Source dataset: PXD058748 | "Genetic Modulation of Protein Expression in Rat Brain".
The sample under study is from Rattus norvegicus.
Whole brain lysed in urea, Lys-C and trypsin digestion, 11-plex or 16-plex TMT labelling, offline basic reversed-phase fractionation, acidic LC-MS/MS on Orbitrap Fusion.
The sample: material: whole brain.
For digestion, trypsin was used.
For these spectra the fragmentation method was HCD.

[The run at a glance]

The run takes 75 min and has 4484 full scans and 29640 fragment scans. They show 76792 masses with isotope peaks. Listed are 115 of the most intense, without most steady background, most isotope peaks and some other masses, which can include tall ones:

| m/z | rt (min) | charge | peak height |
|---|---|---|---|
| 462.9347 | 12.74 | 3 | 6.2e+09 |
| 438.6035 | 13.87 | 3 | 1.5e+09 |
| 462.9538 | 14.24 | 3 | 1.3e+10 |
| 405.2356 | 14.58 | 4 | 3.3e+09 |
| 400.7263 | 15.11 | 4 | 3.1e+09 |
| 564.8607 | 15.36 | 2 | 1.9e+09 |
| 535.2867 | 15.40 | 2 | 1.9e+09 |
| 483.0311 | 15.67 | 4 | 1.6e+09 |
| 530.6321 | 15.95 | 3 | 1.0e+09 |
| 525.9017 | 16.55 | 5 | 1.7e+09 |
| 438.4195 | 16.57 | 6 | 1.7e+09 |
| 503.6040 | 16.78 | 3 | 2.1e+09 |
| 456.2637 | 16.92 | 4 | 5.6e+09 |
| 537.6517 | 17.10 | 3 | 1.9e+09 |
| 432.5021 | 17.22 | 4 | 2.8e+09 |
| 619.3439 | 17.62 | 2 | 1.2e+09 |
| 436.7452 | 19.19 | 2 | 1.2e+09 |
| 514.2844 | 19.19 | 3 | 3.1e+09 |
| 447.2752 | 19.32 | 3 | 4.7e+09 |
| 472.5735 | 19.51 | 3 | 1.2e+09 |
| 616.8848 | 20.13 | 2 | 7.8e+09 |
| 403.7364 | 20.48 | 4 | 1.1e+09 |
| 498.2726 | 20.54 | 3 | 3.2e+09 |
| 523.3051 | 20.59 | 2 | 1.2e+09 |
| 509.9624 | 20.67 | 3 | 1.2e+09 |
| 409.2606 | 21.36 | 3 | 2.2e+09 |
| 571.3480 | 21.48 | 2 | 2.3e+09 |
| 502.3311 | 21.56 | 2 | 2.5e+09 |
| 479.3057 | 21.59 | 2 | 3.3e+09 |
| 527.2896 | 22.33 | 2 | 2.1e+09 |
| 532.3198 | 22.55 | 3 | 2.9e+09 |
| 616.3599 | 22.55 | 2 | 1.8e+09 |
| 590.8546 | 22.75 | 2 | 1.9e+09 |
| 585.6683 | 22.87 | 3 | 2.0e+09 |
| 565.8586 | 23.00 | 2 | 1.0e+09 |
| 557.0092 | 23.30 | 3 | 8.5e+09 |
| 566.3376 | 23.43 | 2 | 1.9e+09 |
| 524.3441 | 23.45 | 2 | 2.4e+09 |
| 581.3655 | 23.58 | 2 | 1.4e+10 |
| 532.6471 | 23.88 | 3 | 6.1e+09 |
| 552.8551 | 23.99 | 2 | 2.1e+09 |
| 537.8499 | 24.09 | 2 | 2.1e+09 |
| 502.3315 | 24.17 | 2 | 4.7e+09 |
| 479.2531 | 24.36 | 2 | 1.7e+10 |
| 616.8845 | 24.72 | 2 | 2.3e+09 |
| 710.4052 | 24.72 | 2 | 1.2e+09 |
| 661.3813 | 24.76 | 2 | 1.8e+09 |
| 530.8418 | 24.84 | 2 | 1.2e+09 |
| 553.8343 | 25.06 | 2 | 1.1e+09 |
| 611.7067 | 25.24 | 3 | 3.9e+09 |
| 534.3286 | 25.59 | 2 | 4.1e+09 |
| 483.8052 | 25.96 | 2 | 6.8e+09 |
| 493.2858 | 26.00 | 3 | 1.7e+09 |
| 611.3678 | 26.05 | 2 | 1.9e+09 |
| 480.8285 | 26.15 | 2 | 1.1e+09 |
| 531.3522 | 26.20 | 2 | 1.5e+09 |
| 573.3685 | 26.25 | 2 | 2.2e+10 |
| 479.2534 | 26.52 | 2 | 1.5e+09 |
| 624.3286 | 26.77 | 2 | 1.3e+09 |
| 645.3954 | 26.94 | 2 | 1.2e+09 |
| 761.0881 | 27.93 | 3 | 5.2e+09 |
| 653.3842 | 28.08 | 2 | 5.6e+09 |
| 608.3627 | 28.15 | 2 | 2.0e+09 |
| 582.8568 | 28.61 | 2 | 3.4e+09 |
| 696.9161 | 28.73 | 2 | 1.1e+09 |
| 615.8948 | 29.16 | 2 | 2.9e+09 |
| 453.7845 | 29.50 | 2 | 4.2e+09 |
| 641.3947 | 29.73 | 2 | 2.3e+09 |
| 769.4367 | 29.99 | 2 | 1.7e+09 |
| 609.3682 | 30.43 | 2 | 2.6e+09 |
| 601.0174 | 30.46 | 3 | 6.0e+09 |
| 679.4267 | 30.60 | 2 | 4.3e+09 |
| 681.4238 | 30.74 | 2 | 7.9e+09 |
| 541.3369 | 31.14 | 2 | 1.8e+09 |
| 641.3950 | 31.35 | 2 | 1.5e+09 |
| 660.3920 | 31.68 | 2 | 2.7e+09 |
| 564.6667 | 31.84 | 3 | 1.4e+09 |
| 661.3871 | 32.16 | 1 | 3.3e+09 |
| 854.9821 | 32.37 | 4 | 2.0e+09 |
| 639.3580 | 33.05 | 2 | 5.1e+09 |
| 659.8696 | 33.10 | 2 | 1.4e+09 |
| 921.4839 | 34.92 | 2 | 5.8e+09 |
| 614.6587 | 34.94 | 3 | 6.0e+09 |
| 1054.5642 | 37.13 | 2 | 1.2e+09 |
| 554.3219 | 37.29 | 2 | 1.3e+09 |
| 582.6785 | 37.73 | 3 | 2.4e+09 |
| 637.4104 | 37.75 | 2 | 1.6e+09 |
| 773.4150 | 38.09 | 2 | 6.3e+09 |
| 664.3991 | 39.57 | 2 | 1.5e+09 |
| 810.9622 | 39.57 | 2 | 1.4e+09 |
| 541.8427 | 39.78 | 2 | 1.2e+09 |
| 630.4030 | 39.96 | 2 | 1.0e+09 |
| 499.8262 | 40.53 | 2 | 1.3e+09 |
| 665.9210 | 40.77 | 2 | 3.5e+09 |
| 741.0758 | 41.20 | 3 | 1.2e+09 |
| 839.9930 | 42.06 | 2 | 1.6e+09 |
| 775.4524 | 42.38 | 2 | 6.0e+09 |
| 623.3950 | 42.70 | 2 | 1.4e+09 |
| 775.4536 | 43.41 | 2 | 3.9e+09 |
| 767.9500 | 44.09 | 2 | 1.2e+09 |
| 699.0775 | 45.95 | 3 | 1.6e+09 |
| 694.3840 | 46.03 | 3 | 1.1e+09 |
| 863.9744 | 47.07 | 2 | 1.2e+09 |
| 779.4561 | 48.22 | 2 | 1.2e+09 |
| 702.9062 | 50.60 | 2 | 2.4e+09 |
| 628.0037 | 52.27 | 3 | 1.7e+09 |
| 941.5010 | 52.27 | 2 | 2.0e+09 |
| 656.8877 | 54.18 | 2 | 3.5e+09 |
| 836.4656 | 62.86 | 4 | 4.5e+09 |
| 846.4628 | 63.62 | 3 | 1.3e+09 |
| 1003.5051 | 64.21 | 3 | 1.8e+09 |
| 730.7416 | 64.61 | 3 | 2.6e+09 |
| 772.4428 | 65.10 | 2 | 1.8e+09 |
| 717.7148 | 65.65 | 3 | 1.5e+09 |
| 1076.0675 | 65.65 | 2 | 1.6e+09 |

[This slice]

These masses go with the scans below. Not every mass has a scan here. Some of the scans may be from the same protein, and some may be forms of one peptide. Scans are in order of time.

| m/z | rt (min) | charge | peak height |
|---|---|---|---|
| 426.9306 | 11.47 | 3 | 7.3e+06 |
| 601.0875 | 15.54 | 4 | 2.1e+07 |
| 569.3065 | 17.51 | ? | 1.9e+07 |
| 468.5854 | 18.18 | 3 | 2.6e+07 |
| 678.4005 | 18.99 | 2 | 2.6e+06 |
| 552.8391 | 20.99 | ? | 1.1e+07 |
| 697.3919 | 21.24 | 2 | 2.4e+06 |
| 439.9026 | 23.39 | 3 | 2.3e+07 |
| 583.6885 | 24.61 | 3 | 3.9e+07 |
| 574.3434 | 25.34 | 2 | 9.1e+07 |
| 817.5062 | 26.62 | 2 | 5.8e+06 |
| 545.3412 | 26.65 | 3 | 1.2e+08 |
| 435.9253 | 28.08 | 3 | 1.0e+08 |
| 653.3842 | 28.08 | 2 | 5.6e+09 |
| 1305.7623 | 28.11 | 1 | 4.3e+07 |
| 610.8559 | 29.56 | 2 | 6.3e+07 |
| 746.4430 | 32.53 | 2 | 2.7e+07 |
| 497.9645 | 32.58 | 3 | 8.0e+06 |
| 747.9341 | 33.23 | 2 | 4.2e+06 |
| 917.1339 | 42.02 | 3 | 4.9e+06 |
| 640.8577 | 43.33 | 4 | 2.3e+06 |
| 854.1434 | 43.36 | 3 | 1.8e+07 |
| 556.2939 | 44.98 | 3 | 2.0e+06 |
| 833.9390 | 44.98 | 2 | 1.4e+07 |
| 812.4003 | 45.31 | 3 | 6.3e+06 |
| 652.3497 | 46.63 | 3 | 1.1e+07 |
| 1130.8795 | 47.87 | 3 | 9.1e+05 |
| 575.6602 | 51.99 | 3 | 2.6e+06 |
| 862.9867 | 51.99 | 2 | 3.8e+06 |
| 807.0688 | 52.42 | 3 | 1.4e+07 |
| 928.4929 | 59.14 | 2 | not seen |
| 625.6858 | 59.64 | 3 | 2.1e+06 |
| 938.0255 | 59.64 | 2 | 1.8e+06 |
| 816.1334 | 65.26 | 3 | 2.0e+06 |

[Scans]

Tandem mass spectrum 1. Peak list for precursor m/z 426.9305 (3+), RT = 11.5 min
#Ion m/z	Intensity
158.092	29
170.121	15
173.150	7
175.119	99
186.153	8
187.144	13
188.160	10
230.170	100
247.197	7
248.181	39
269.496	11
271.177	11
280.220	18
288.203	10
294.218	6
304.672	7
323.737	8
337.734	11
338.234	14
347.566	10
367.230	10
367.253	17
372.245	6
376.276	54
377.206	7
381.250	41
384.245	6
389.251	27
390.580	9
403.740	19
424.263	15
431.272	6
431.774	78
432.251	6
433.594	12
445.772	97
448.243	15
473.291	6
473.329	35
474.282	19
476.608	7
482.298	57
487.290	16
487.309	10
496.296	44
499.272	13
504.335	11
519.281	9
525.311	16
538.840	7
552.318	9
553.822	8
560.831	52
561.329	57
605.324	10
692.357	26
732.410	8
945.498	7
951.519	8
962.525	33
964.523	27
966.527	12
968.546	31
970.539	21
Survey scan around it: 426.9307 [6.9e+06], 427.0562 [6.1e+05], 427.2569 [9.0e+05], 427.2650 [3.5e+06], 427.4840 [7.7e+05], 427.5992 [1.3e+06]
Interpretation: [TMT6plex]-K[TMT6plex]SSETLR
Certainty: confident, 99%
Other contenders: -
Protein: 2',3'-cyclic-nucleotide 3'-phosphodiesterase (Cnp, P13233)
Ion assignments: {"y1": 175.119, "y2": 288.203, "y3": 389.251, "y5": 605.324, "y6": 692.357, "b1++": 294.218, "b2++": 337.734, "b3++": 381.250, "b4++": 445.772, "b5++": 496.296, "y1-NH3": 158.092, "y2-NH3": 271.177, "b3-H2O++": 372.245, "b5-H2O++": 487.290, "whole tag": 230.170}

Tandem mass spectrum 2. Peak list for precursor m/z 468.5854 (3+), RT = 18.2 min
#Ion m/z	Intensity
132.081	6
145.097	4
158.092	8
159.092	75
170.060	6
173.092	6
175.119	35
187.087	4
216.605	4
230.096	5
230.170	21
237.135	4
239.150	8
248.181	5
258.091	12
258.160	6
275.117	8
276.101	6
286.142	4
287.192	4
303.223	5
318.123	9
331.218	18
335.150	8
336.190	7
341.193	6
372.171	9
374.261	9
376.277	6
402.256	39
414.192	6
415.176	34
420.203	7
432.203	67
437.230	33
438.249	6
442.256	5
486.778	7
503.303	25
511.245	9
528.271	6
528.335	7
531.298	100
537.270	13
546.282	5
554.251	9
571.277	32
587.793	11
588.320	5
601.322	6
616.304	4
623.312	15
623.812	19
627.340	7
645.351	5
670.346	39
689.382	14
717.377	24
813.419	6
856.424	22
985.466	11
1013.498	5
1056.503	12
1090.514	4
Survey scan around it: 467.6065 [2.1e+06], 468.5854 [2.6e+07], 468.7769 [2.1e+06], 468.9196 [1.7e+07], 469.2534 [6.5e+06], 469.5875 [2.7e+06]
Interpretation: [TMT6plex]-TAEWVRPC[Carbamidomethyl]R
Certainty: confident, 99%
Other contenders: -
Protein: E3 ubiquitin-protein ligase MARCHF5 (Marchf5, B0BNF6)
Ion assignments: {"y1": 175.119, "y2": 335.150, "y3": 432.203, "y3++": 216.605, "y6++": 437.230, "y8++": 537.270, "b1": 331.218, "b2": 402.256, "b3": 531.298, "b4": 717.377, "b6++": 486.778, "y1-NH3": 158.092, "y2-NH3": 318.123, "y3-H2O": 414.192, "y3-NH3": 415.176, "y4-NH3": 571.277, "y4-NH3++": 286.142, "y5-NH3": 670.346, "y6-NH3": 856.424, "y7-NH3": 985.466, "y8-NH3": 1056.503, "a1": 303.223, "a2": 374.261, "a3": 503.303, "a4": 689.382, "int PC[Carbamidomethyl]-CO": 230.096, "int PC[Carbamidomethyl]": 258.091, "int WVR": 442.256, "W immonium": 159.092, "whole tag": 230.170}

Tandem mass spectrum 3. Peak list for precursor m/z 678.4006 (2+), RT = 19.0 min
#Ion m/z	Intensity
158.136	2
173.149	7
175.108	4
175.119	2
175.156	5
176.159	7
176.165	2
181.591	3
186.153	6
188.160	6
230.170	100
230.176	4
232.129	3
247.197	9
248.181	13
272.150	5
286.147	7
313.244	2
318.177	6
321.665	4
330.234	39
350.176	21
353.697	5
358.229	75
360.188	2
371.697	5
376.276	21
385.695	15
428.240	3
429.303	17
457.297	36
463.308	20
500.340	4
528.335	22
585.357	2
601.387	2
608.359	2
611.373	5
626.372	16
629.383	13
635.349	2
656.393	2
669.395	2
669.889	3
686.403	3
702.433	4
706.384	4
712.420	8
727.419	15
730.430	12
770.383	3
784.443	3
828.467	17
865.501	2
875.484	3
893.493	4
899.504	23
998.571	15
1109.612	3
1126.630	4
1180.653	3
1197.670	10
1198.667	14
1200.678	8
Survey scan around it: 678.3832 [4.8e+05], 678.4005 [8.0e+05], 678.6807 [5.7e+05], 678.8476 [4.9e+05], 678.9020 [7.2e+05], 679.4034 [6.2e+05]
Interpretation: [TMT6plex]-QVATTYSK[TMT6plex]
Certainty: confident, 99%
Other contenders: -
Protein: Thyrotropin-releasing hormone-degrading ectoenzyme (Trhde, Q10836)
Ion assignments: {"y1": 376.276, "y2": 463.308, "y3": 626.372, "y4": 727.419, "y5": 828.467, "y6": 899.504, "y7": 998.571, "b1": 358.229, "b2": 457.297, "b3": 528.335, "b4": 629.383, "b5": 730.430, "b6": 893.493, "y3-H2O": 608.359, "b4-H2O": 611.373, "b5-H2O": 712.420, "b6-H2O": 875.484, "a1": 330.234, "a2": 429.303, "a3": 500.340, "a4": 601.387, "a5": 702.433, "a6": 865.501, "p-H2O++": 669.395, "p-NH3++": 669.889, "whole tag": 230.170}

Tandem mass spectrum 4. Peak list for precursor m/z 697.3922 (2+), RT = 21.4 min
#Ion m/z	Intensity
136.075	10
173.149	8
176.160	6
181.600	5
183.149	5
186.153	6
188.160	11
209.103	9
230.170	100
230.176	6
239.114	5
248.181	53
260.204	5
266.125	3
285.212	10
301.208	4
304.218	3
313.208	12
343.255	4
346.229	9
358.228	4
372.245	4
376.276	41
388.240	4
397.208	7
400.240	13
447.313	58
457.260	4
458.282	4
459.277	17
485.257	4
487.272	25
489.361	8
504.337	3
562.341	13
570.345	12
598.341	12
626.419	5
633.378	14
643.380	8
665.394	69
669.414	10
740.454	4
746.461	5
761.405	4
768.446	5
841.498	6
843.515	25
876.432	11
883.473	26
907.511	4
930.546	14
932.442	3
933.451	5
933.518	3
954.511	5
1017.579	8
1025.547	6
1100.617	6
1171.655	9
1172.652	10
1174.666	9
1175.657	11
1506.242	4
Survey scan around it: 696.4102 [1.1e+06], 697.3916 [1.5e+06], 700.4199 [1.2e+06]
Interpretation: [TMT6plex]-M[Oxidation]SSPLADAK[TMT6plex]
Certainty: confident, 99%
Other contenders: -
Protein: Nuclear pore complex protein Nup153 (Nup153, P49791)
Ion assignments: {"y1": 376.276, "y2": 447.313, "y3": 562.341, "y4": 633.378, "y5": 746.461, "y6": 843.515, "y7": 930.546, "y8": 1017.579, "b5": 761.405, "y7-NH3++": 457.260, "b2-CH4SO": 400.240, "b3-CH4SO": 487.272, "b6-CH4SO": 768.446, "b7-CH4SO": 883.473, "b8-CH4SO": 954.511, "p-CH4SO++": 665.394, "int PLAD": 397.208, "whole tag": 230.170}

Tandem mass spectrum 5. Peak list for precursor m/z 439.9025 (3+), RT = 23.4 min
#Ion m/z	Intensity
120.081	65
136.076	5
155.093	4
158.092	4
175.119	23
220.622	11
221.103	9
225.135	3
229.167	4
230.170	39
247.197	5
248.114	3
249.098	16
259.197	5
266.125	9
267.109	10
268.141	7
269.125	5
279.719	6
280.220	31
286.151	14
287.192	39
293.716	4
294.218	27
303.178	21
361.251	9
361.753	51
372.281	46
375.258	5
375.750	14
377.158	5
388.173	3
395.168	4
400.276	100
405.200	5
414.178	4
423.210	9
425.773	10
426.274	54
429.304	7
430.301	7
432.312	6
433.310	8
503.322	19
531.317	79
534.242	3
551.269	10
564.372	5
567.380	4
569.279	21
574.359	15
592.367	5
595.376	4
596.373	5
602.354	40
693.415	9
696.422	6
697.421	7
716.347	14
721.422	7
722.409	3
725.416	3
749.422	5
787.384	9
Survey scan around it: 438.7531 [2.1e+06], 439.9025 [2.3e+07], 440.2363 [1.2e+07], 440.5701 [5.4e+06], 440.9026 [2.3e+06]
Interpretation: [TMT6plex]-GLMAFEHQR
Certainty: confident, 99%
Other contenders: -
Protein: Glucosidase II alpha subunit (Ganab, D3ZAN3)
Ion assignments: {"y1": 175.119, "y2": 303.178, "y3++": 220.622, "y4": 569.279, "y5": 716.347, "y6": 787.384, "b1": 287.192, "b2": 400.276, "b3": 531.317, "b4": 602.354, "b5": 749.422, "y1-NH3": 158.092, "y2-NH3": 286.151, "y3-NH3": 423.210, "y4-H2O": 551.269, "a1": 259.197, "a2": 372.281, "a3": 503.322, "a4": 574.359, "a5": 721.422, "int EH-H2O": 249.098, "int HQ": 266.125, "int EH": 267.109, "int EHQ-H2O": 377.158, "int EHQ": 395.168, "int FEH": 414.178, "F immonium": 120.081, "whole tag": 230.170}

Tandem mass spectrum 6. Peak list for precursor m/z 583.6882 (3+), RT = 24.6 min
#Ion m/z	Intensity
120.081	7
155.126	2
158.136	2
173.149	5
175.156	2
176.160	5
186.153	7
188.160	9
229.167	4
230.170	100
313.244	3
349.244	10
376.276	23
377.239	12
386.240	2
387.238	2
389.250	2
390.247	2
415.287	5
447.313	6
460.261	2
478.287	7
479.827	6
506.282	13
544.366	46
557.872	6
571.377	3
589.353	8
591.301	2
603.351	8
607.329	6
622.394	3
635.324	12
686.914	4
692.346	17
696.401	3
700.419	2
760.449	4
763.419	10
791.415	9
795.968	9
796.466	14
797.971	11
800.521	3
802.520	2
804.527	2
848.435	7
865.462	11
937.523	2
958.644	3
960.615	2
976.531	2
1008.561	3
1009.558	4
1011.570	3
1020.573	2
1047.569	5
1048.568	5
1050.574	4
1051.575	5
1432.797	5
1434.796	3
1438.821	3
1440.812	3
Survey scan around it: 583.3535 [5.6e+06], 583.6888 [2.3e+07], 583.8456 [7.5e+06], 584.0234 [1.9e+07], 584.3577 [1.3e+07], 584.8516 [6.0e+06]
Interpretation: [TMT6plex]-FEEGVGK[TMT6plex]PAK[TMT6plex]
Certainty: confident, 99%
Other contenders: -
Protein: Exocyst complex component 8 (Exoc8, O54924)
Ion assignments: {"y1": 376.276, "y2": 447.313, "y3": 544.366, "y5": 958.644, "y5++": 479.827, "y7++": 557.872, "y8++": 622.394, "y9++": 686.914, "b1": 377.239, "b2": 506.282, "b3": 635.324, "b4": 692.346, "b5": 791.415, "b6": 848.435, "b7++": 603.351, "a1": 349.244, "a2": 478.287, "a3": 607.329, "a5": 763.419, "int GK[TMT6plex]": 415.287, "int GVGK[TMT6plex]": 571.377, "F immonium": 120.081, "whole tag": 230.170}

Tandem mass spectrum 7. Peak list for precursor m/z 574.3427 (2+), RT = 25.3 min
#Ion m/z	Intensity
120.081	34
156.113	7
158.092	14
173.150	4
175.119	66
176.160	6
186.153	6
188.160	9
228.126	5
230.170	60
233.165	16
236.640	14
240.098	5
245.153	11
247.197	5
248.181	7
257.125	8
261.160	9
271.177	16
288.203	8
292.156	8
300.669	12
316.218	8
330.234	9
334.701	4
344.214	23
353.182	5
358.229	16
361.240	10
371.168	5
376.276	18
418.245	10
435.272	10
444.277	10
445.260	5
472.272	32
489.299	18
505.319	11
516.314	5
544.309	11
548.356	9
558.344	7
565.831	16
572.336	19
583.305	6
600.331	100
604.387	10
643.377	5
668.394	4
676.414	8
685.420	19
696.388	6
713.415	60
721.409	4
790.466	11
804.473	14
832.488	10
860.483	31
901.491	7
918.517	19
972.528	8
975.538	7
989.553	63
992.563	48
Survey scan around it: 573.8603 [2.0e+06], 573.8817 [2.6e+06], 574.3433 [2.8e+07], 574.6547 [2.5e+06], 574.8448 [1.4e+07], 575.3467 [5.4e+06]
Interpretation: [TMT6plex]-NQQIFLR
Certainty: confident, 99%
Other contenders: -
Protein: Growth factor receptor-bound protein 2 (Grb2, P62994)
Ion assignments: {"y1": 175.119, "y2": 288.203, "y3": 435.272, "y4": 548.356, "y5": 676.414, "y6": 804.473, "b1": 344.214, "b2": 472.272, "b3": 600.331, "b4": 713.415, "b5": 860.483, "y1-NH3": 158.092, "y2-NH3": 271.177, "y3-NH3": 418.245, "b3-NH3": 583.305, "b4-NH3": 696.388, "a1": 316.218, "a2": 444.277, "a3": 572.336, "a4": 685.420, "a5": 832.488, "p-NH3++": 565.831, "int IF-CO": 233.165, "int QQ": 257.125, "int IF": 261.160, "F immonium": 120.081, "whole tag": 230.170}

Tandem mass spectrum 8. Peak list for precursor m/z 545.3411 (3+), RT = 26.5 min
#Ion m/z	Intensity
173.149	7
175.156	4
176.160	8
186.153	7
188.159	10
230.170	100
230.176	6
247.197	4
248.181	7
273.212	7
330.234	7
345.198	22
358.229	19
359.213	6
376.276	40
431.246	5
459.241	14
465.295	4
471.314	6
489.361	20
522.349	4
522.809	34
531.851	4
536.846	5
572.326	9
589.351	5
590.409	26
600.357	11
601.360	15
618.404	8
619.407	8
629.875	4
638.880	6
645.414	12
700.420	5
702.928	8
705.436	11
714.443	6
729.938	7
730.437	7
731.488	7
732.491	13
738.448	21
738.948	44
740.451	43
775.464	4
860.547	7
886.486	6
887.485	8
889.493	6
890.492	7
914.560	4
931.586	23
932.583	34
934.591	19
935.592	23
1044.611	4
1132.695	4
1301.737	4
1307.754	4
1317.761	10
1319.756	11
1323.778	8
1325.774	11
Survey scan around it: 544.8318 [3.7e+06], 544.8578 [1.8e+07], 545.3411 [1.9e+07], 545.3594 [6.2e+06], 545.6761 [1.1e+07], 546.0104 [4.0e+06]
Interpretation: [TMT6plex]-DNLK[TMT6plex]DTLK[TMT6plex]
Certainty: confident, 99%
Other contenders: -
Protein: Auxilin (Dnajc6, A0A8I6AMT9)
Ion assignments: {"y1": 376.276, "y2": 489.361, "y3": 590.409, "y4": 705.436, "y5++": 531.851, "y7++": 645.414, "b1": 345.198, "b2": 459.241, "b3": 572.326, "b4++": 465.295, "b5": 1044.611, "b5++": 522.809, "b7++": 629.875, "a2": 431.246, "int NLK[TMT6plex]D": 700.420, "whole tag": 230.170}

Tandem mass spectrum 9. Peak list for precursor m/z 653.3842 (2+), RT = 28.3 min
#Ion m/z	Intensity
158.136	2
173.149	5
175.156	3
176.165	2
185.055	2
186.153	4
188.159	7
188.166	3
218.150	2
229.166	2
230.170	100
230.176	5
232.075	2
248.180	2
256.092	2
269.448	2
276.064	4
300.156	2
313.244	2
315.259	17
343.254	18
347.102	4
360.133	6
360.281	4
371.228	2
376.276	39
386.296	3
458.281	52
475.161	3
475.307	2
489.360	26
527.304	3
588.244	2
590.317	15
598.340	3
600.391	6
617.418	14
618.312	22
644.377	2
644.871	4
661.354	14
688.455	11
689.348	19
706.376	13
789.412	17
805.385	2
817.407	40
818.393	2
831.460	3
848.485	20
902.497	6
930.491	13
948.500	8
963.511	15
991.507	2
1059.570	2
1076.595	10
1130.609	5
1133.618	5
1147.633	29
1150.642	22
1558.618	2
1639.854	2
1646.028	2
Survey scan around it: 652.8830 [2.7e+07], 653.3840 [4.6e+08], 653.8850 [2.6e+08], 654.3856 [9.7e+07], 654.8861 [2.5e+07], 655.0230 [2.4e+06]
Interpretation: [TMT6plex]-LDC[Carbamidomethyl]AQLK[TMT6plex]
Certainty: confident, 99%
Other contenders: -
Protein: 2',3'-cyclic-nucleotide 3'-phosphodiesterase (Cnp, P13233)
Ion assignments: {"y1": 376.276, "y2": 489.360, "y3": 617.418, "y4": 688.455, "y5": 848.485, "y6": 963.511, "b1": 343.254, "b2": 458.281, "b3": 618.312, "b4": 689.348, "b5": 817.407, "b6": 930.491, "y3-NH3": 600.391, "y5-NH3": 831.460, "a1": 315.259, "a3": 590.317, "a4": 661.354, "a5": 789.412, "a6": 902.497, "p-H2O++": 644.377, "p-NH3++": 644.871, "int C[Carbamidomethyl]A": 232.075, "int DC[Carbamidomethyl]": 276.064, "int DC[Carbamidomethyl]A": 347.102, "int C[Carbamidomethyl]AQ": 360.133, "int DC[Carbamidomethyl]AQ": 475.161, "whole tag": 230.170}

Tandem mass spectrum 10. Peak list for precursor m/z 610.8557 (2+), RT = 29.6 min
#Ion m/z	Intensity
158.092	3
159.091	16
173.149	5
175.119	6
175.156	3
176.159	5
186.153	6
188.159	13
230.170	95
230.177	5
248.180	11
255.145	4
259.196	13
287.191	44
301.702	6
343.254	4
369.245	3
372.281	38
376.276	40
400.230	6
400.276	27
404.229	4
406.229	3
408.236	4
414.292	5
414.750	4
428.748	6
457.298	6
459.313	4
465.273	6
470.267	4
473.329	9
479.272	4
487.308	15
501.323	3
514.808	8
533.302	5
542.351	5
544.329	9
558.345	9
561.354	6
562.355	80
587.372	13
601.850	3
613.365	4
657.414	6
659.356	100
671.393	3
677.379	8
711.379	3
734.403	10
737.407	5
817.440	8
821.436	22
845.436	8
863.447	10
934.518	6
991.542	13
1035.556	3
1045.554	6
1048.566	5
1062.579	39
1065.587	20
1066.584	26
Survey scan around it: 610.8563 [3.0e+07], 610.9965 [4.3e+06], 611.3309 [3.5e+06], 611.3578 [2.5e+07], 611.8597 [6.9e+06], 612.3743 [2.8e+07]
Interpretation: [TMT6plex]-GISGDWK[TMT6plex]
Certainty: confident, 98%
Other contenders: -
Protein: Sulfotransferase 2B1 (Sult2b1, Q29YR5) (or a close relative)
Ion assignments: {"y1": 376.276, "y2": 562.355, "y3": 677.379, "y4": 734.403, "y5": 821.436, "y6": 934.518, "b1": 287.191, "b2": 400.276, "b3": 487.308, "b4": 544.329, "b5": 659.356, "b6": 845.436, "a1": 259.196, "a2": 372.281, "a3": 459.313, "a6": 817.440, "p-H2O++": 601.850, "W immonium": 159.091, "whole tag": 230.170}

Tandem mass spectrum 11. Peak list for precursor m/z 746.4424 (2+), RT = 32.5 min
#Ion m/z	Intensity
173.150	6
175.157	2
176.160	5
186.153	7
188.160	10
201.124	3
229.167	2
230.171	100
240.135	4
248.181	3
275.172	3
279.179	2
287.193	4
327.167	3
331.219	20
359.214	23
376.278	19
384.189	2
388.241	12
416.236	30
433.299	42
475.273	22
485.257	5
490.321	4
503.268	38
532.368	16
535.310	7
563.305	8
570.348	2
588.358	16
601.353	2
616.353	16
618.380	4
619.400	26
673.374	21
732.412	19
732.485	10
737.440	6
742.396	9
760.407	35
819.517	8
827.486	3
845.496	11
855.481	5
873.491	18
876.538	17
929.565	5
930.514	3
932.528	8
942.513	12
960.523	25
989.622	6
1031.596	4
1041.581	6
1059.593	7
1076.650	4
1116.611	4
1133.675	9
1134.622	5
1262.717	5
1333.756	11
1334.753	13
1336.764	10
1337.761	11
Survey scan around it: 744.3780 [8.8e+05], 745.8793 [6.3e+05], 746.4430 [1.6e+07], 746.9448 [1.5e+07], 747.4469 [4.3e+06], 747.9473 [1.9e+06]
Interpretation: [TMT6plex]-EGSLGSLSVGK[TMT6plex]
Certainty: confident, 99%
Other contenders: -
Protein: Coiled-coil domain containing 136 (Ccdc136, D4AAR7)
Ion assignments: {"y1": 376.278, "y2": 433.299, "y3": 532.368, "y4": 619.400, "y5": 732.485, "y6": 819.517, "y7": 876.538, "y8": 989.622, "y9": 1076.650, "y10": 1133.675, "b1": 359.214, "b2": 416.236, "b3": 503.268, "b4": 616.353, "b5": 673.374, "b6": 760.407, "b7": 873.491, "b8": 960.523, "b9": 1059.593, "b10": 1116.611, "b3-H2O": 485.257, "b6-H2O": 742.396, "b7-H2O": 855.481, "b8-H2O": 942.513, "b9-H2O": 1041.581, "a1": 331.219, "a2": 388.241, "a3": 475.273, "a4": 588.358, "a6": 732.412, "a7": 845.496, "a8": 932.528, "a9": 1031.596, "p-H2O++": 737.440, "int SL": 201.124, "whole tag": 230.171}

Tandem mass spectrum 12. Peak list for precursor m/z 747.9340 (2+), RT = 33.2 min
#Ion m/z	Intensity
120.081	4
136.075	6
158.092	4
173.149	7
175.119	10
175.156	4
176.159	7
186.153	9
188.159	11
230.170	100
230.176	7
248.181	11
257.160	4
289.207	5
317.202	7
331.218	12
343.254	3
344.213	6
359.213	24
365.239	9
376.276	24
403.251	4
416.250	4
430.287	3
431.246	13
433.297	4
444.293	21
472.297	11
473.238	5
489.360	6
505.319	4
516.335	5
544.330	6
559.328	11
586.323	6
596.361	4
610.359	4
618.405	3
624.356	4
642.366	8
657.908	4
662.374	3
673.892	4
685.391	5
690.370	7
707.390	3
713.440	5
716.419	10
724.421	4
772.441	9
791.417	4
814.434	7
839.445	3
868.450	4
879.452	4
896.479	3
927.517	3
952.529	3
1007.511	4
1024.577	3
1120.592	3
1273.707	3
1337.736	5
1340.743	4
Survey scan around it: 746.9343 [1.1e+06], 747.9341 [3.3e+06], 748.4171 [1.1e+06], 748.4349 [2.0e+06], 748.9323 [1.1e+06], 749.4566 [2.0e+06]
Interpretation: [TMT6plex]-ELSMTSQLK[TMT6plex]
Certainty: confident, 99%
Other contenders: -
Protein: CST complex subunit STN1 (Stn1, Q6AYD2)
Ion assignments: {"y1": 376.276, "y2": 489.360, "y5++": 403.251, "b1": 359.213, "b2": 472.297, "b3": 559.328, "b4": 690.370, "b5": 791.417, "y4-NH3++": 344.213, "a1": 331.218, "a4": 662.374, "whole tag": 230.170}

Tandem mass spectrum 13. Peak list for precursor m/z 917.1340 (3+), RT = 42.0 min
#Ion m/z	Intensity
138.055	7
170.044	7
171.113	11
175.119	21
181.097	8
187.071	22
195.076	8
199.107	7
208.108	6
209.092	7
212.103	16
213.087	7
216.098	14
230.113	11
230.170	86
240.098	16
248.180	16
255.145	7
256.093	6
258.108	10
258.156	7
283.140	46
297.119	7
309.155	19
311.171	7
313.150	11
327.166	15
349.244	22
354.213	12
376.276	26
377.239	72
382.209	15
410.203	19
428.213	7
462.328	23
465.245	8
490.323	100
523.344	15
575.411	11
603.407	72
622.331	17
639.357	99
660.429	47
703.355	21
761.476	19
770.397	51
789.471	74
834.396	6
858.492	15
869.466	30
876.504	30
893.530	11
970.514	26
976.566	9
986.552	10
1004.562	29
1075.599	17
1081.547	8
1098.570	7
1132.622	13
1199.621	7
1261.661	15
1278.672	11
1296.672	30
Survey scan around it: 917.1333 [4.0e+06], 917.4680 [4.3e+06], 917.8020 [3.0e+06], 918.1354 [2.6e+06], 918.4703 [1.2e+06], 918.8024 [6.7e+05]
Interpretation: [TMT6plex]-FIIGESQAGEQPTQTVMPGQVM[Oxidation]R
Certainty: probable, 95%
Other contenders: -
Protein: Gephyrin (Gphn, Q03555)
Ion assignments: {"y1": 175.119, "y6": 703.355, "y7": 834.396, "b1": 377.239, "b2": 490.323, "b3": 603.407, "b4": 660.429, "b5": 789.471, "b6": 876.504, "b7": 1004.562, "b8": 1075.599, "b9": 1132.622, "b10": 1261.661, "y2-CH4SO": 258.156, "y6-CH4SO": 639.357, "y7-CH4SO": 770.397, "y8-CH4SO": 869.466, "y9-CH4SO": 970.514, "y10-CH4SO": 1098.570, "y11-CH4SO": 1199.621, "y12-CH4SO": 1296.672, "b6-H2O": 858.492, "b7-H2O": 986.552, "a1": 349.244, "a2": 462.328, "a3": 575.411, "a5": 761.476, "a7": 976.566, "int IG": 171.113, "int PT-H2O": 181.097, "int GE": 187.071, "int PT": 199.107, "int TQ-H2O": 212.103, "int SQ": 216.098, "int TQ": 230.113, "int EQ-H2O": 240.098, "int EQ": 258.108, "int PGQ": 283.140, "int QPT-H2O": 309.155, "int QPT": 327.166, "int PGQV": 382.209, "int PTQT": 428.213, "whole tag": 230.170}

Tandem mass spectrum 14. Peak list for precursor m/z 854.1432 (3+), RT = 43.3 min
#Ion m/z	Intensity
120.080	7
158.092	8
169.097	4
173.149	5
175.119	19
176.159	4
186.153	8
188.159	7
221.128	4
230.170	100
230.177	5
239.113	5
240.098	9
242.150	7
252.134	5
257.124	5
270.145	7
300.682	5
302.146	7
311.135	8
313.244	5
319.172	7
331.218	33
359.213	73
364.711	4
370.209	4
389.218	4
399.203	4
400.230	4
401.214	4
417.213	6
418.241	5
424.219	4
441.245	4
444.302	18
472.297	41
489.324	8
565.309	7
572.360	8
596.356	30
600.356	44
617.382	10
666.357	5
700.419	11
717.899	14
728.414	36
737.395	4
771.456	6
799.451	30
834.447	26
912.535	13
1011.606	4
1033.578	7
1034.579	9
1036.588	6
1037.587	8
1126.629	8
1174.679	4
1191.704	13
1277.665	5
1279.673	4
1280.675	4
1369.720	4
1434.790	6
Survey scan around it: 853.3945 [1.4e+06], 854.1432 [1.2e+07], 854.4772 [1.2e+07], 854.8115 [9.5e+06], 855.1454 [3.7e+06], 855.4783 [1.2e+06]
Interpretation: [TMT6plex]-EIQQALVDAGDK[TMT6plex]PATFVGSR
Certainty: confident, 99%
Other contenders: -
Protein: Ufm1-specific protease 2 (Ufsp2, Q5XIB4)
Ion assignments: {"y1": 175.119, "y3": 319.172, "y4": 418.241, "y5": 565.309, "y6": 666.357, "y7": 737.395, "y8": 834.447, "y9": 1191.704, "y9++": 596.356, "y12": 1434.790, "y12++": 717.899, "b1": 359.213, "b2": 472.297, "b3": 600.356, "b4": 728.414, "b5": 799.451, "b6": 912.535, "b7": 1011.606, "b8": 1126.629, "b11": 1369.720, "y1-NH3": 158.092, "y3-NH3": 302.146, "y4-H2O": 400.230, "y4-NH3": 401.214, "y9-NH3": 1174.679, "a1": 331.218, "a2": 444.302, "a3": 572.360, "a4": 700.419, "a5": 771.456, "int PA": 169.097, "int IQ": 242.150, "int PAT-H2O": 252.134, "int QQ": 257.124, "int PAT": 270.145, "int IQQ": 370.209, "int PATF": 417.213, "int IQQA": 441.245, "F immonium": 120.080, "whole tag": 230.170}

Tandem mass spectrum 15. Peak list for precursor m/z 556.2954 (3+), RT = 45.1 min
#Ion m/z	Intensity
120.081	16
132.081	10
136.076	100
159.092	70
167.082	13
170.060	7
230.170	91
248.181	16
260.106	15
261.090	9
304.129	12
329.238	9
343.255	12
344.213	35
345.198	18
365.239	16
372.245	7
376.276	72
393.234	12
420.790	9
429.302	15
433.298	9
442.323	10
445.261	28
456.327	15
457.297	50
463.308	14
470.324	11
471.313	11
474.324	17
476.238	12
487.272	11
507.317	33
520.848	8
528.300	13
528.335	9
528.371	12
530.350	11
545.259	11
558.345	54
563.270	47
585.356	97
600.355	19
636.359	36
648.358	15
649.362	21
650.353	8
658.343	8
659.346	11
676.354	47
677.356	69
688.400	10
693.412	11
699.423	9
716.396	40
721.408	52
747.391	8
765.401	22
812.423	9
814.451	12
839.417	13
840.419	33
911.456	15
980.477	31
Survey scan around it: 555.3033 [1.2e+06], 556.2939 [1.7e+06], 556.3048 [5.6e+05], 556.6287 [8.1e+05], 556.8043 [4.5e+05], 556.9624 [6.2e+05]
Interpretation: [TMT6plex]-NLQMWEEMK[TMT6plex]
Certainty: confident, 99%
Other contenders: -
Protein: Bifunctional glutamate/proline--tRNA ligase (Eprs1, A0A8I6GJ92)
Ion assignments: {"y1": 376.276, "y2": 507.317, "y3": 636.359, "y4": 765.401, "b1": 344.213, "b2": 457.297, "b3": 585.356, "b4": 716.396, "y4-H2O": 747.391, "a2": 429.302, "a4": 688.400, "W immonium": 159.092, "whole tag": 230.170}

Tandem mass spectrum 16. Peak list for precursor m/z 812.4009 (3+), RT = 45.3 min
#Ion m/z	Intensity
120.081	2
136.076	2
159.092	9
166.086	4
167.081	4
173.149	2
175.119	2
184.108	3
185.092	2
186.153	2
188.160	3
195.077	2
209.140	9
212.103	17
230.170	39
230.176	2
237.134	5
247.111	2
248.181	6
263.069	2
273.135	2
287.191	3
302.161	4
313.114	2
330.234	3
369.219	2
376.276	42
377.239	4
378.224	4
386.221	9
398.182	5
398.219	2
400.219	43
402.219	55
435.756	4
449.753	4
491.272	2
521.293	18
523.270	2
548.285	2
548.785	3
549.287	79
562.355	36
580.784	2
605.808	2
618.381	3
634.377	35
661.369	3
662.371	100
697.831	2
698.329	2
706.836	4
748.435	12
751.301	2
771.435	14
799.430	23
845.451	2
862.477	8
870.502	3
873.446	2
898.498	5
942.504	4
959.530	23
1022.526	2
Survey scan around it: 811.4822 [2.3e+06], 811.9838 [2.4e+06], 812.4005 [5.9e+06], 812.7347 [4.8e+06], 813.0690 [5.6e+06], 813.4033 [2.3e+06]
Interpretation: [TMT6plex]-GDFIHVM[Oxidation]DNSDPNWWK[TMT6plex]
Certainty: confident, 99%
Other contenders: -
Protein: Growth factor receptor-bound protein 2 (Grb2, P62994)
Ion assignments: {"y1": 376.276, "y2": 562.355, "y3": 748.435, "y4": 862.477, "y5": 959.530, "b1": 287.191, "b2": 402.219, "b3": 549.287, "b4": 662.371, "b5": 799.430, "b5++": 400.219, "b6": 898.498, "b6++": 449.753, "b7++": 523.270, "b8++": 580.784, "y4-NH3": 845.451, "y5-NH3": 942.504, "a3": 521.293, "a4": 634.377, "a5": 771.435, "a6": 870.502, "int PN-CO": 184.108, "int HV-CO": 209.140, "int PN": 212.103, "int HV": 237.134, "int VM[Oxidation]": 247.111, "int M[Oxidation]D": 263.069, "int PNW": 398.182, "int FIH": 398.219, "F immonium": 120.081, "W immonium": 159.092, "whole tag": 230.170}

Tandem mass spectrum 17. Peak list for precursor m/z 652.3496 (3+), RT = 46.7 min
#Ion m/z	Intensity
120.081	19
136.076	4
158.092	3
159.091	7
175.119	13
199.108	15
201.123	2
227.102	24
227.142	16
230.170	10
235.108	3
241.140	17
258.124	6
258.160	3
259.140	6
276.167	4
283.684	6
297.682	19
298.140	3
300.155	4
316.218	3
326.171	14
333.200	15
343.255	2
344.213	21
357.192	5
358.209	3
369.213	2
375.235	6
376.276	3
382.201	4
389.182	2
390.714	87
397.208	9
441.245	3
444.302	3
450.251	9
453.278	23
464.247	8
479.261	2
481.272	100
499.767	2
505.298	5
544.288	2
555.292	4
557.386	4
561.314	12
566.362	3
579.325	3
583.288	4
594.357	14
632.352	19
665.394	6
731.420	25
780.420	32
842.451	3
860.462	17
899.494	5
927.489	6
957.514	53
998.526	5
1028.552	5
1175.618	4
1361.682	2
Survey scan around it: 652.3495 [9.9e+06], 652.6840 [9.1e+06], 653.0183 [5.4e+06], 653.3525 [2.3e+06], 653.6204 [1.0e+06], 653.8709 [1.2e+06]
Interpretation: [TMT6plex]-NHIADFAPEVAWVTR
Certainty: confident, 99%
Other contenders: -
Protein: Bifunctional glutamate/proline--tRNA ligase (Eprs1, A0A8I6GJ92)
Ion assignments: {"y1": 175.119, "y2": 276.167, "y3": 375.235, "y4": 561.314, "y5": 632.352, "y6": 731.420, "y7": 860.462, "y8": 957.514, "y8++": 479.261, "y9": 1028.552, "y10": 1175.618, "y12": 1361.682, "b1": 344.213, "b2": 481.272, "b2++": 241.140, "b3": 594.357, "b3++": 297.682, "b4": 665.394, "b4++": 333.200, "b5": 780.420, "b5++": 390.714, "b6": 927.489, "b6++": 464.247, "b7": 998.526, "b7++": 499.767, "y1-NH3": 158.092, "y2-NH3": 259.140, "y3-NH3": 358.209, "y4-NH3": 544.288, "y7-H2O": 842.451, "b5-NH3++": 382.201, "a1": 316.218, "a2": 453.278, "a3": 566.362, "a6": 899.494, "int PE-CO": 199.108, "int VT": 201.123, "int PE": 227.102, "int AW": 258.124, "int APE": 298.140, "int IAD": 300.155, "int PEV": 326.171, "int VAW": 357.192, "int APEV": 397.208, "int PEVAW": 583.288, "F immonium": 120.081, "W immonium": 159.091, "whole tag": 230.170}

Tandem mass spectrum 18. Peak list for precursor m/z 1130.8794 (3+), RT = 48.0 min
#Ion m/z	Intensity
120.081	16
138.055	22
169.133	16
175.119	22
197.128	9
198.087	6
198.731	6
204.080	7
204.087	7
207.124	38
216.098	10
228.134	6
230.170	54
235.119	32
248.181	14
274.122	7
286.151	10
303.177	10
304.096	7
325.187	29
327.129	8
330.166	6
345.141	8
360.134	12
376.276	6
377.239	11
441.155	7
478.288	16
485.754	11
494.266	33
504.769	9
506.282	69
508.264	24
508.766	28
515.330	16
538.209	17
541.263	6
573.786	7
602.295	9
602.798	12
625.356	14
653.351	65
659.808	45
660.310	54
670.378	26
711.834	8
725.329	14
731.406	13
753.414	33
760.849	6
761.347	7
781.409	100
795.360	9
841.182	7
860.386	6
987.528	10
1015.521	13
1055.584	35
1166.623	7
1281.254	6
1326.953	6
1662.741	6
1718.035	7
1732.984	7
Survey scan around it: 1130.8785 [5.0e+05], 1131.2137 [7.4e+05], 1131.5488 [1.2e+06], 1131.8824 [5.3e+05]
Interpretation: [TMT6plex]-FEFQPHMGDMASQLC[Carbamidomethyl]AQQPVQSELVQR
Certainty: confident, 99%
Other contenders: -
Protein: SLIT-ROBO Rho GTPase-activating protein 2 (Srgap2, D4A208)
Ion assignments: {"y1": 175.119, "y2": 303.177, "y4": 515.330, "y6": 731.406, "y9": 1055.584, "b1": 377.239, "b2": 506.282, "b3": 653.351, "b4": 781.409, "b6": 1015.521, "b6++": 508.264, "b7++": 573.786, "b8++": 602.295, "b9++": 659.808, "b10++": 725.329, "b11++": 760.849, "y2-NH3": 286.151, "y10-NH3": 1166.623, "b12-H2O++": 795.360, "a2": 478.288, "a3": 625.356, "a4": 753.414, "a6": 987.528, "int PV-CO": 169.133, "int PV": 197.128, "int SQ-H2O": 198.087, "int PH-CO": 207.124, "int SQ": 216.098, "int VQ": 228.134, "int PH": 235.119, "int LC[Carbamidomethyl]": 274.122, "int MGD": 304.096, "int QPV": 325.187, "int QSE-H2O": 327.129, "int SEL": 330.166, "int QSE": 345.141, "int C[Carbamidomethyl]AQ": 360.134, "int HMGD": 441.155, "int PHMGD": 538.209, "int PVQSE": 541.263, "F immonium": 120.081, "whole tag": 230.170, "b6++ isotope": 508.766, "b8++ isotope": 602.798, "b9++ isotope": 660.310, "b11++ isotope": 761.347}

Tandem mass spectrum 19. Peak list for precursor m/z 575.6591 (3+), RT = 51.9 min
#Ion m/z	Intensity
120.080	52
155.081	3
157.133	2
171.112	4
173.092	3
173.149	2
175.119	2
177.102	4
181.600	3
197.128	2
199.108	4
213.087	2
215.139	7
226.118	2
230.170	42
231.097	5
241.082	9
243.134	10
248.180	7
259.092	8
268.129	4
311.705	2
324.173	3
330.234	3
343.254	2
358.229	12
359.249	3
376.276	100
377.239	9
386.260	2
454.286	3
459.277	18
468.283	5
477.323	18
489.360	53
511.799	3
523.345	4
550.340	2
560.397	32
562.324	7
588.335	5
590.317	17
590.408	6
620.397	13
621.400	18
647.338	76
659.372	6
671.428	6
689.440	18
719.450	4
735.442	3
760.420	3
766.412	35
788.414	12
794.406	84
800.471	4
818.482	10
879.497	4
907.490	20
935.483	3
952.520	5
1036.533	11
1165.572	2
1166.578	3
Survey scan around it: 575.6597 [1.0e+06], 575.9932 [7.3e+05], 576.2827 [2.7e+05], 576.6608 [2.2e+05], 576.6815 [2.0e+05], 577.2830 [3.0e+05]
Interpretation: [TMT6plex]-QTMGFLEEALK[TMT6plex]
Certainty: confident, 99%
Other contenders: -
Protein: Exocyst complex component 8 (Exoc8, O54924)
Ion assignments: {"y1": 376.276, "y2": 489.360, "y3": 560.397, "y4": 689.440, "y5": 818.482, "b1": 358.229, "b2": 459.277, "b3": 590.317, "b4": 647.338, "b5": 794.406, "b6": 907.490, "b7": 1036.533, "b8": 1165.572, "y1-NH3": 359.249, "y4-H2O": 671.428, "y5-H2O": 800.471, "a1": 330.234, "a3": 562.324, "a5": 766.412, "a6": 879.497, "int LE-CO": 215.139, "int EE-CO": 231.097, "int EE-H2O": 241.082, "int LE": 243.134, "int EE": 259.092, "F immonium": 120.080, "whole tag": 230.170, "b8 isotope": 1166.578}

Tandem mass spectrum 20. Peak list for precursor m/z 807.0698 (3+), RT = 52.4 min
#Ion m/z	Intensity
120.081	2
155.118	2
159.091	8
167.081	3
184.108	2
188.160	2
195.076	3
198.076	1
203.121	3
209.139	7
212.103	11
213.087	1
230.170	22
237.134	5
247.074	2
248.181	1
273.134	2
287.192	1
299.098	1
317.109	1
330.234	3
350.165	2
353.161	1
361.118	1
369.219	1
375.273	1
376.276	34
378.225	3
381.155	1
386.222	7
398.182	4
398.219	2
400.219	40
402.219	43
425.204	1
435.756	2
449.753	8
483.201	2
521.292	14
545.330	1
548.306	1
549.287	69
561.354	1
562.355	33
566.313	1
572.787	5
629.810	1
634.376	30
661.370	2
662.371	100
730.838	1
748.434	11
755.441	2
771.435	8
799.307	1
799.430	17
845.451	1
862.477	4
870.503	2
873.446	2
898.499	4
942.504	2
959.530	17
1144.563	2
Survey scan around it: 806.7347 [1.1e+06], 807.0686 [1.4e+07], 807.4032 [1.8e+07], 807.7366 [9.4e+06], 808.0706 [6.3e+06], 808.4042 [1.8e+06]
Relative to scan 16, this peptide measures about 15.99 Da lighter. The peaks in common include that scan's b5++, b6, b6++, y1, y2, y3, y4 and y5. Moved by the same mass, divided by the ion's charge: that scan's b8++ to 572.787.
Interpretation: [TMT6plex]-GDFIHVMDNSDPNWWK[TMT6plex]
Certainty: confident, 99%
Other contenders: -
Protein: Growth factor receptor-bound protein 2 (Grb2, P62994)
Ion assignments: {"y1": 376.276, "y2": 562.355, "y3": 748.434, "y4": 862.477, "y5": 959.530, "b1": 287.192, "b2": 402.219, "b3": 549.287, "b4": 662.371, "b5": 799.430, "b5++": 400.219, "b6": 898.499, "b6++": 449.753, "b8": 1144.563, "b8++": 572.787, "b9++": 629.810, "b11++": 730.838, "y2-NH3": 545.330, "y4-NH3": 845.451, "y5-NH3": 942.504, "a3": 521.292, "a4": 634.376, "a5": 771.435, "a6": 870.503, "int PN-CO": 184.108, "int HV-CO": 209.139, "int PN": 212.103, "int DP": 213.087, "int HV": 237.134, "int MD": 247.074, "int DNS-H2O": 299.098, "int DNS": 317.109, "int MDN": 361.118, "int PNW": 398.182, "int FIH": 398.219, "int HVMD": 483.201, "F immonium": 120.081, "W immonium": 159.091, "whole tag": 230.170}

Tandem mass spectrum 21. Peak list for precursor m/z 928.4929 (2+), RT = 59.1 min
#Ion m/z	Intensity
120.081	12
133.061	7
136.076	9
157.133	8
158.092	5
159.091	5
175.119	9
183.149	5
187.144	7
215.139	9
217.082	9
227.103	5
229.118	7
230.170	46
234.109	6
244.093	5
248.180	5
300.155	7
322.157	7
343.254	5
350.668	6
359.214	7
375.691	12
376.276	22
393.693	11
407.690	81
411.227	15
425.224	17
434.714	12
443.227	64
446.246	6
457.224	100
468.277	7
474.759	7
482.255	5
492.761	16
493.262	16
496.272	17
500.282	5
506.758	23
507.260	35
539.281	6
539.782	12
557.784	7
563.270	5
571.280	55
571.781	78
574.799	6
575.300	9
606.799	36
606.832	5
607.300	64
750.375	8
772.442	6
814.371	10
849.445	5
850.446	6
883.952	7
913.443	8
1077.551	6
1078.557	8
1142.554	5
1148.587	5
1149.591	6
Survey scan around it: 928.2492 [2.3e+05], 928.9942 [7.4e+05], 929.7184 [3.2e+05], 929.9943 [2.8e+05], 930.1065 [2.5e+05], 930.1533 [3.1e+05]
Interpretation: [TMT6plex]-EHM[Oxidation]GNVVEALIALTN
Certainty: confident, 99%
Other contenders: -
Protein: Huntingtin interacting protein K (Hypk, A0ABK0LRE4)
Ion assignments: {"y1": 133.061, "y2": 234.109, "b1": 359.214, "b2": 496.272, "b5": 814.371, "b6": 913.443, "b7++": 506.758, "b8++": 571.280, "b9++": 606.799, "y2-NH3": 217.082, "b5-CH4SO": 750.375, "b6-CH4SO": 849.445, "b8-CH4SO": 1077.551, "b9-CH4SO": 1148.587, "a2": 468.277, "whole tag": 230.170, "b8++ isotope": 571.781, "b9-CH4SO isotope": 1149.591}

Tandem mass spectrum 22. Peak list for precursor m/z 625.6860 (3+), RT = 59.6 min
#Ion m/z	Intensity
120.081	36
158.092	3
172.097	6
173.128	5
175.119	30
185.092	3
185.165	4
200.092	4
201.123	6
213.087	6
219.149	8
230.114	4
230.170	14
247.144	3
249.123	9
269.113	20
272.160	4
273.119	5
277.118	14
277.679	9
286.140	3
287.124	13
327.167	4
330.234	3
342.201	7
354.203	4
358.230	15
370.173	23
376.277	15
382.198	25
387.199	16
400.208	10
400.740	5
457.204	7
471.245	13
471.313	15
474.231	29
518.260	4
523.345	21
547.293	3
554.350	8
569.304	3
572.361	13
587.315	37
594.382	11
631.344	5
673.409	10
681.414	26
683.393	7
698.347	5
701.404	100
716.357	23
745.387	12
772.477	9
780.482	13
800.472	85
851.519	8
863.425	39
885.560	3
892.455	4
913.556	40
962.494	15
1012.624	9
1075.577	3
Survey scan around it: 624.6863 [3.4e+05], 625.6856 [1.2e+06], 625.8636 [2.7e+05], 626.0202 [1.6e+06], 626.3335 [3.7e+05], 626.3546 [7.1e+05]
Interpretation: [TMT6plex]-QLTEVLVFELSPDR
Certainty: confident, 99%
Other contenders: -
Protein: Exocyst complex component 8 (Exoc8, O54924)
Ion assignments: {"y1": 175.119, "y3": 387.199, "y4": 474.231, "y5": 587.315, "y6": 716.357, "y7": 863.425, "y8": 962.494, "y9": 1075.577, "b1": 358.230, "b2": 471.313, "b3": 572.361, "b4": 701.404, "b5": 800.472, "b6": 913.556, "b7": 1012.624, "y1-NH3": 158.092, "y2-NH3": 273.119, "y3-NH3": 370.173, "y4-NH3": 457.204, "y5-H2O": 569.304, "y6-H2O": 698.347, "b3-H2O": 554.350, "b4-H2O": 683.393, "a1": 330.234, "a4": 673.409, "a5": 772.477, "a6": 885.560, "int LS-CO": 173.128, "int SP": 185.092, "int LS": 201.123, "int PD": 213.087, "int VF-CO": 219.149, "int VF": 247.144, "int FE-CO": 249.123, "int FE": 277.118, "int EVL": 342.201, "F immonium": 120.081, "whole tag": 230.170}

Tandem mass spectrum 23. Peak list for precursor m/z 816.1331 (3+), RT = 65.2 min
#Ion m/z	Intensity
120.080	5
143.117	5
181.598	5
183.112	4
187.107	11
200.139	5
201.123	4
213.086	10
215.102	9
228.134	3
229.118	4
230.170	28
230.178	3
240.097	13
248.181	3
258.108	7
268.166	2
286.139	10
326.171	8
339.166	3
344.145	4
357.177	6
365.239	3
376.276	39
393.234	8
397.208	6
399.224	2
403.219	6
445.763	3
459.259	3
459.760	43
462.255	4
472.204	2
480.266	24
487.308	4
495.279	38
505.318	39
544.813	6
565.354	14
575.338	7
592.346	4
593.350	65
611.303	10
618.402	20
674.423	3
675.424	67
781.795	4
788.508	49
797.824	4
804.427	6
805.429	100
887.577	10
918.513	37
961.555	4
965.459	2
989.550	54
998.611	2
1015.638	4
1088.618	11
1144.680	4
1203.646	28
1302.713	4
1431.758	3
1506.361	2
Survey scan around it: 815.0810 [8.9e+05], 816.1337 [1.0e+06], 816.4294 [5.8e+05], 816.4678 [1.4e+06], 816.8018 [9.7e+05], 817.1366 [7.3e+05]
Interpretation: [TMT6plex]-YSIPDLAVDVEQVIGLEK[TMT6plex]
Certainty: confident, 99%
Other contenders: -
Protein: Rap guanine nucleotide exchange factor 2 (Rapgef2, F1M386)
Ion assignments: {"y1": 376.276, "y2": 505.318, "y3": 618.402, "y4": 675.424, "y5": 788.508, "y6": 887.577, "y7": 1015.638, "y8": 1144.680, "b1": 393.234, "b2": 480.266, "b3": 593.350, "b5": 805.429, "b6": 918.513, "b7": 989.550, "b8": 1088.618, "b9": 1203.646, "b10": 1302.713, "b11": 1431.758, "y2-H2O": 487.308, "y7-NH3": 998.611, "b2-H2O": 462.255, "b3-H2O": 575.338, "a1": 365.239, "a3": 565.354, "a7": 961.555, "int SI-H2O": 183.112, "int VD-CO": 187.107, "int QV-CO": 200.139, "int SI": 201.123, "int PD": 213.086, "int VD": 215.102, "int QV": 228.134, "int DL": 229.118, "int EQ-H2O": 240.097, "int EQ": 258.108, "int AVD": 286.139, "int IPD": 326.171, "int VEQ-H2O": 339.166, "int DVE": 344.145, "int VEQ": 357.177, "int PDLA": 397.208, "int DLAV": 399.224, "int DVEQ": 472.204, "int PDLAVD": 611.303, "whole tag": 230.170}

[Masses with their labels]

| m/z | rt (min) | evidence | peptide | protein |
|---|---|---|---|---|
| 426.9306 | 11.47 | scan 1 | [TMT6plex]-K[TMT6plex]SSETLR | Cnp |
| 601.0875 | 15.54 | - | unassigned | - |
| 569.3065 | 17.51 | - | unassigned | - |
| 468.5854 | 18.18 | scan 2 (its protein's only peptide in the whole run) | [TMT6plex]-TAEWVRPC[Carbamidomethyl]R | Marchf5 (rests on one peptide) |
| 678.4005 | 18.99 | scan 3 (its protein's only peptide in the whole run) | [TMT6plex]-QVATTYSK[TMT6plex] | Trhde (rests on one peptide) |
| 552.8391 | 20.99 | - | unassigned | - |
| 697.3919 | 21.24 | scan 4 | [TMT6plex]-M[Oxidation]SSPLADAK[TMT6plex] | Nup153 |
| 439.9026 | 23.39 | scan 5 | [TMT6plex]-GLMAFEHQR | Ganab |
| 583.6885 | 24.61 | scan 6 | [TMT6plex]-FEEGVGK[TMT6plex]PAK[TMT6plex] | Exoc8 |
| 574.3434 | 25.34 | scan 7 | [TMT6plex]-NQQIFLR | Grb2 |
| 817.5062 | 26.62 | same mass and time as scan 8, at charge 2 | [TMT6plex]-DNLK[TMT6plex]DTLK[TMT6plex] | Dnajc6 |
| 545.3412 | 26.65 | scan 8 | [TMT6plex]-DNLK[TMT6plex]DTLK[TMT6plex] | Dnajc6 |
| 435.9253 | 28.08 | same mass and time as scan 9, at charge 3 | [TMT6plex]-LDC[Carbamidomethyl]AQLK[TMT6plex] | Cnp |
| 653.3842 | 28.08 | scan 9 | [TMT6plex]-LDC[Carbamidomethyl]AQLK[TMT6plex] | Cnp |
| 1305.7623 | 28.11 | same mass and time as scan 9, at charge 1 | [TMT6plex]-LDC[Carbamidomethyl]AQLK[TMT6plex] | Cnp |
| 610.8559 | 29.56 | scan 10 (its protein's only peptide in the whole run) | [TMT6plex]-GISGDWK[TMT6plex] | Sult2b1 (or a close relative) (rests on one peptide) |
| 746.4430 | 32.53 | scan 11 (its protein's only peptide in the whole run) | [TMT6plex]-EGSLGSLSVGK[TMT6plex] | Ccdc136 (rests on one peptide) |
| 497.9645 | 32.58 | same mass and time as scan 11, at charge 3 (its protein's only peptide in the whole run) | [TMT6plex]-EGSLGSLSVGK[TMT6plex] | Ccdc136 (rests on one peptide) |
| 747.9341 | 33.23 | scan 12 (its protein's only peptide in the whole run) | [TMT6plex]-ELSMTSQLK[TMT6plex] | Stn1 (rests on one peptide) |
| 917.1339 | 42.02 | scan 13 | [TMT6plex]-FIIGESQAGEQPTQTVMPGQVM[Oxidation]R | Gphn |
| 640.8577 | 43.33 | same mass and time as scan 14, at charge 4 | [TMT6plex]-EIQQALVDAGDK[TMT6plex]PATFVGSR | Ufsp2 |
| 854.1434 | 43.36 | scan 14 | [TMT6plex]-EIQQALVDAGDK[TMT6plex]PATFVGSR | Ufsp2 |
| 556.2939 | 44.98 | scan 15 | [TMT6plex]-NLQMWEEMK[TMT6plex] | Eprs1 |
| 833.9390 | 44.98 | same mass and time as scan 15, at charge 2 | [TMT6plex]-NLQMWEEMK[TMT6plex] | Eprs1 |
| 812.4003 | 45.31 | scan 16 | [TMT6plex]-GDFIHVM[Oxidation]DNSDPNWWK[TMT6plex] | Grb2 |
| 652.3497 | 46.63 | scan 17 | [TMT6plex]-NHIADFAPEVAWVTR | Eprs1 |
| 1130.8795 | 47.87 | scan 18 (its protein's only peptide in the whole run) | [TMT6plex]-FEFQPHMGDMASQLC[Carbamidomethyl]AQQPVQSELVQR | Srgap2 (rests on one peptide) |
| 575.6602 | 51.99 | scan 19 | [TMT6plex]-QTMGFLEEALK[TMT6plex] | Exoc8 |
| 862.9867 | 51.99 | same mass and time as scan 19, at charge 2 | [TMT6plex]-QTMGFLEEALK[TMT6plex] | Exoc8 |
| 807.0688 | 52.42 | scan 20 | [TMT6plex]-GDFIHVMDNSDPNWWK[TMT6plex] | Grb2 |
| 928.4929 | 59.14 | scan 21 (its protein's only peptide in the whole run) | [TMT6plex]-EHM[Oxidation]GNVVEALIALTN | Hypk (rests on one peptide) |
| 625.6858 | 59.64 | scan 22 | [TMT6plex]-QLTEVLVFELSPDR | Exoc8 |
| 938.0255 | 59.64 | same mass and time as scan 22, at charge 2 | [TMT6plex]-QLTEVLVFELSPDR | Exoc8 |
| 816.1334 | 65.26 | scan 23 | [TMT6plex]-YSIPDLAVDVEQVIGLEK[TMT6plex] | Rapgef2 |

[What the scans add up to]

- Scans 1 and 9: 2 peptides of 2',3'-cyclic-nucleotide 3'-phosphodiesterase (Cnp, P13233). These scans cover residues 155-161 and 196-202 of its 420 residues.
- Scans 6, 19 and 22: 3 peptides of Exocyst complex component 8 (Exoc8, O54924). These scans cover residues 380-393, 614-624 and 684-693 of its 716 residues.
- Scans 7, 16 and 20: 2 peptides of Growth factor receptor-bound protein 2 (Grb2, P62994). These scans cover residues 143-149 and 180-195 of its 217 residues.
- Scans 15 and 17: 2 peptides of Bifunctional glutamate/proline--tRNA ligase (Eprs1, A0A8I6GJ92). These scans cover residues 319-327 and 1099-1113 of its 1519 residues.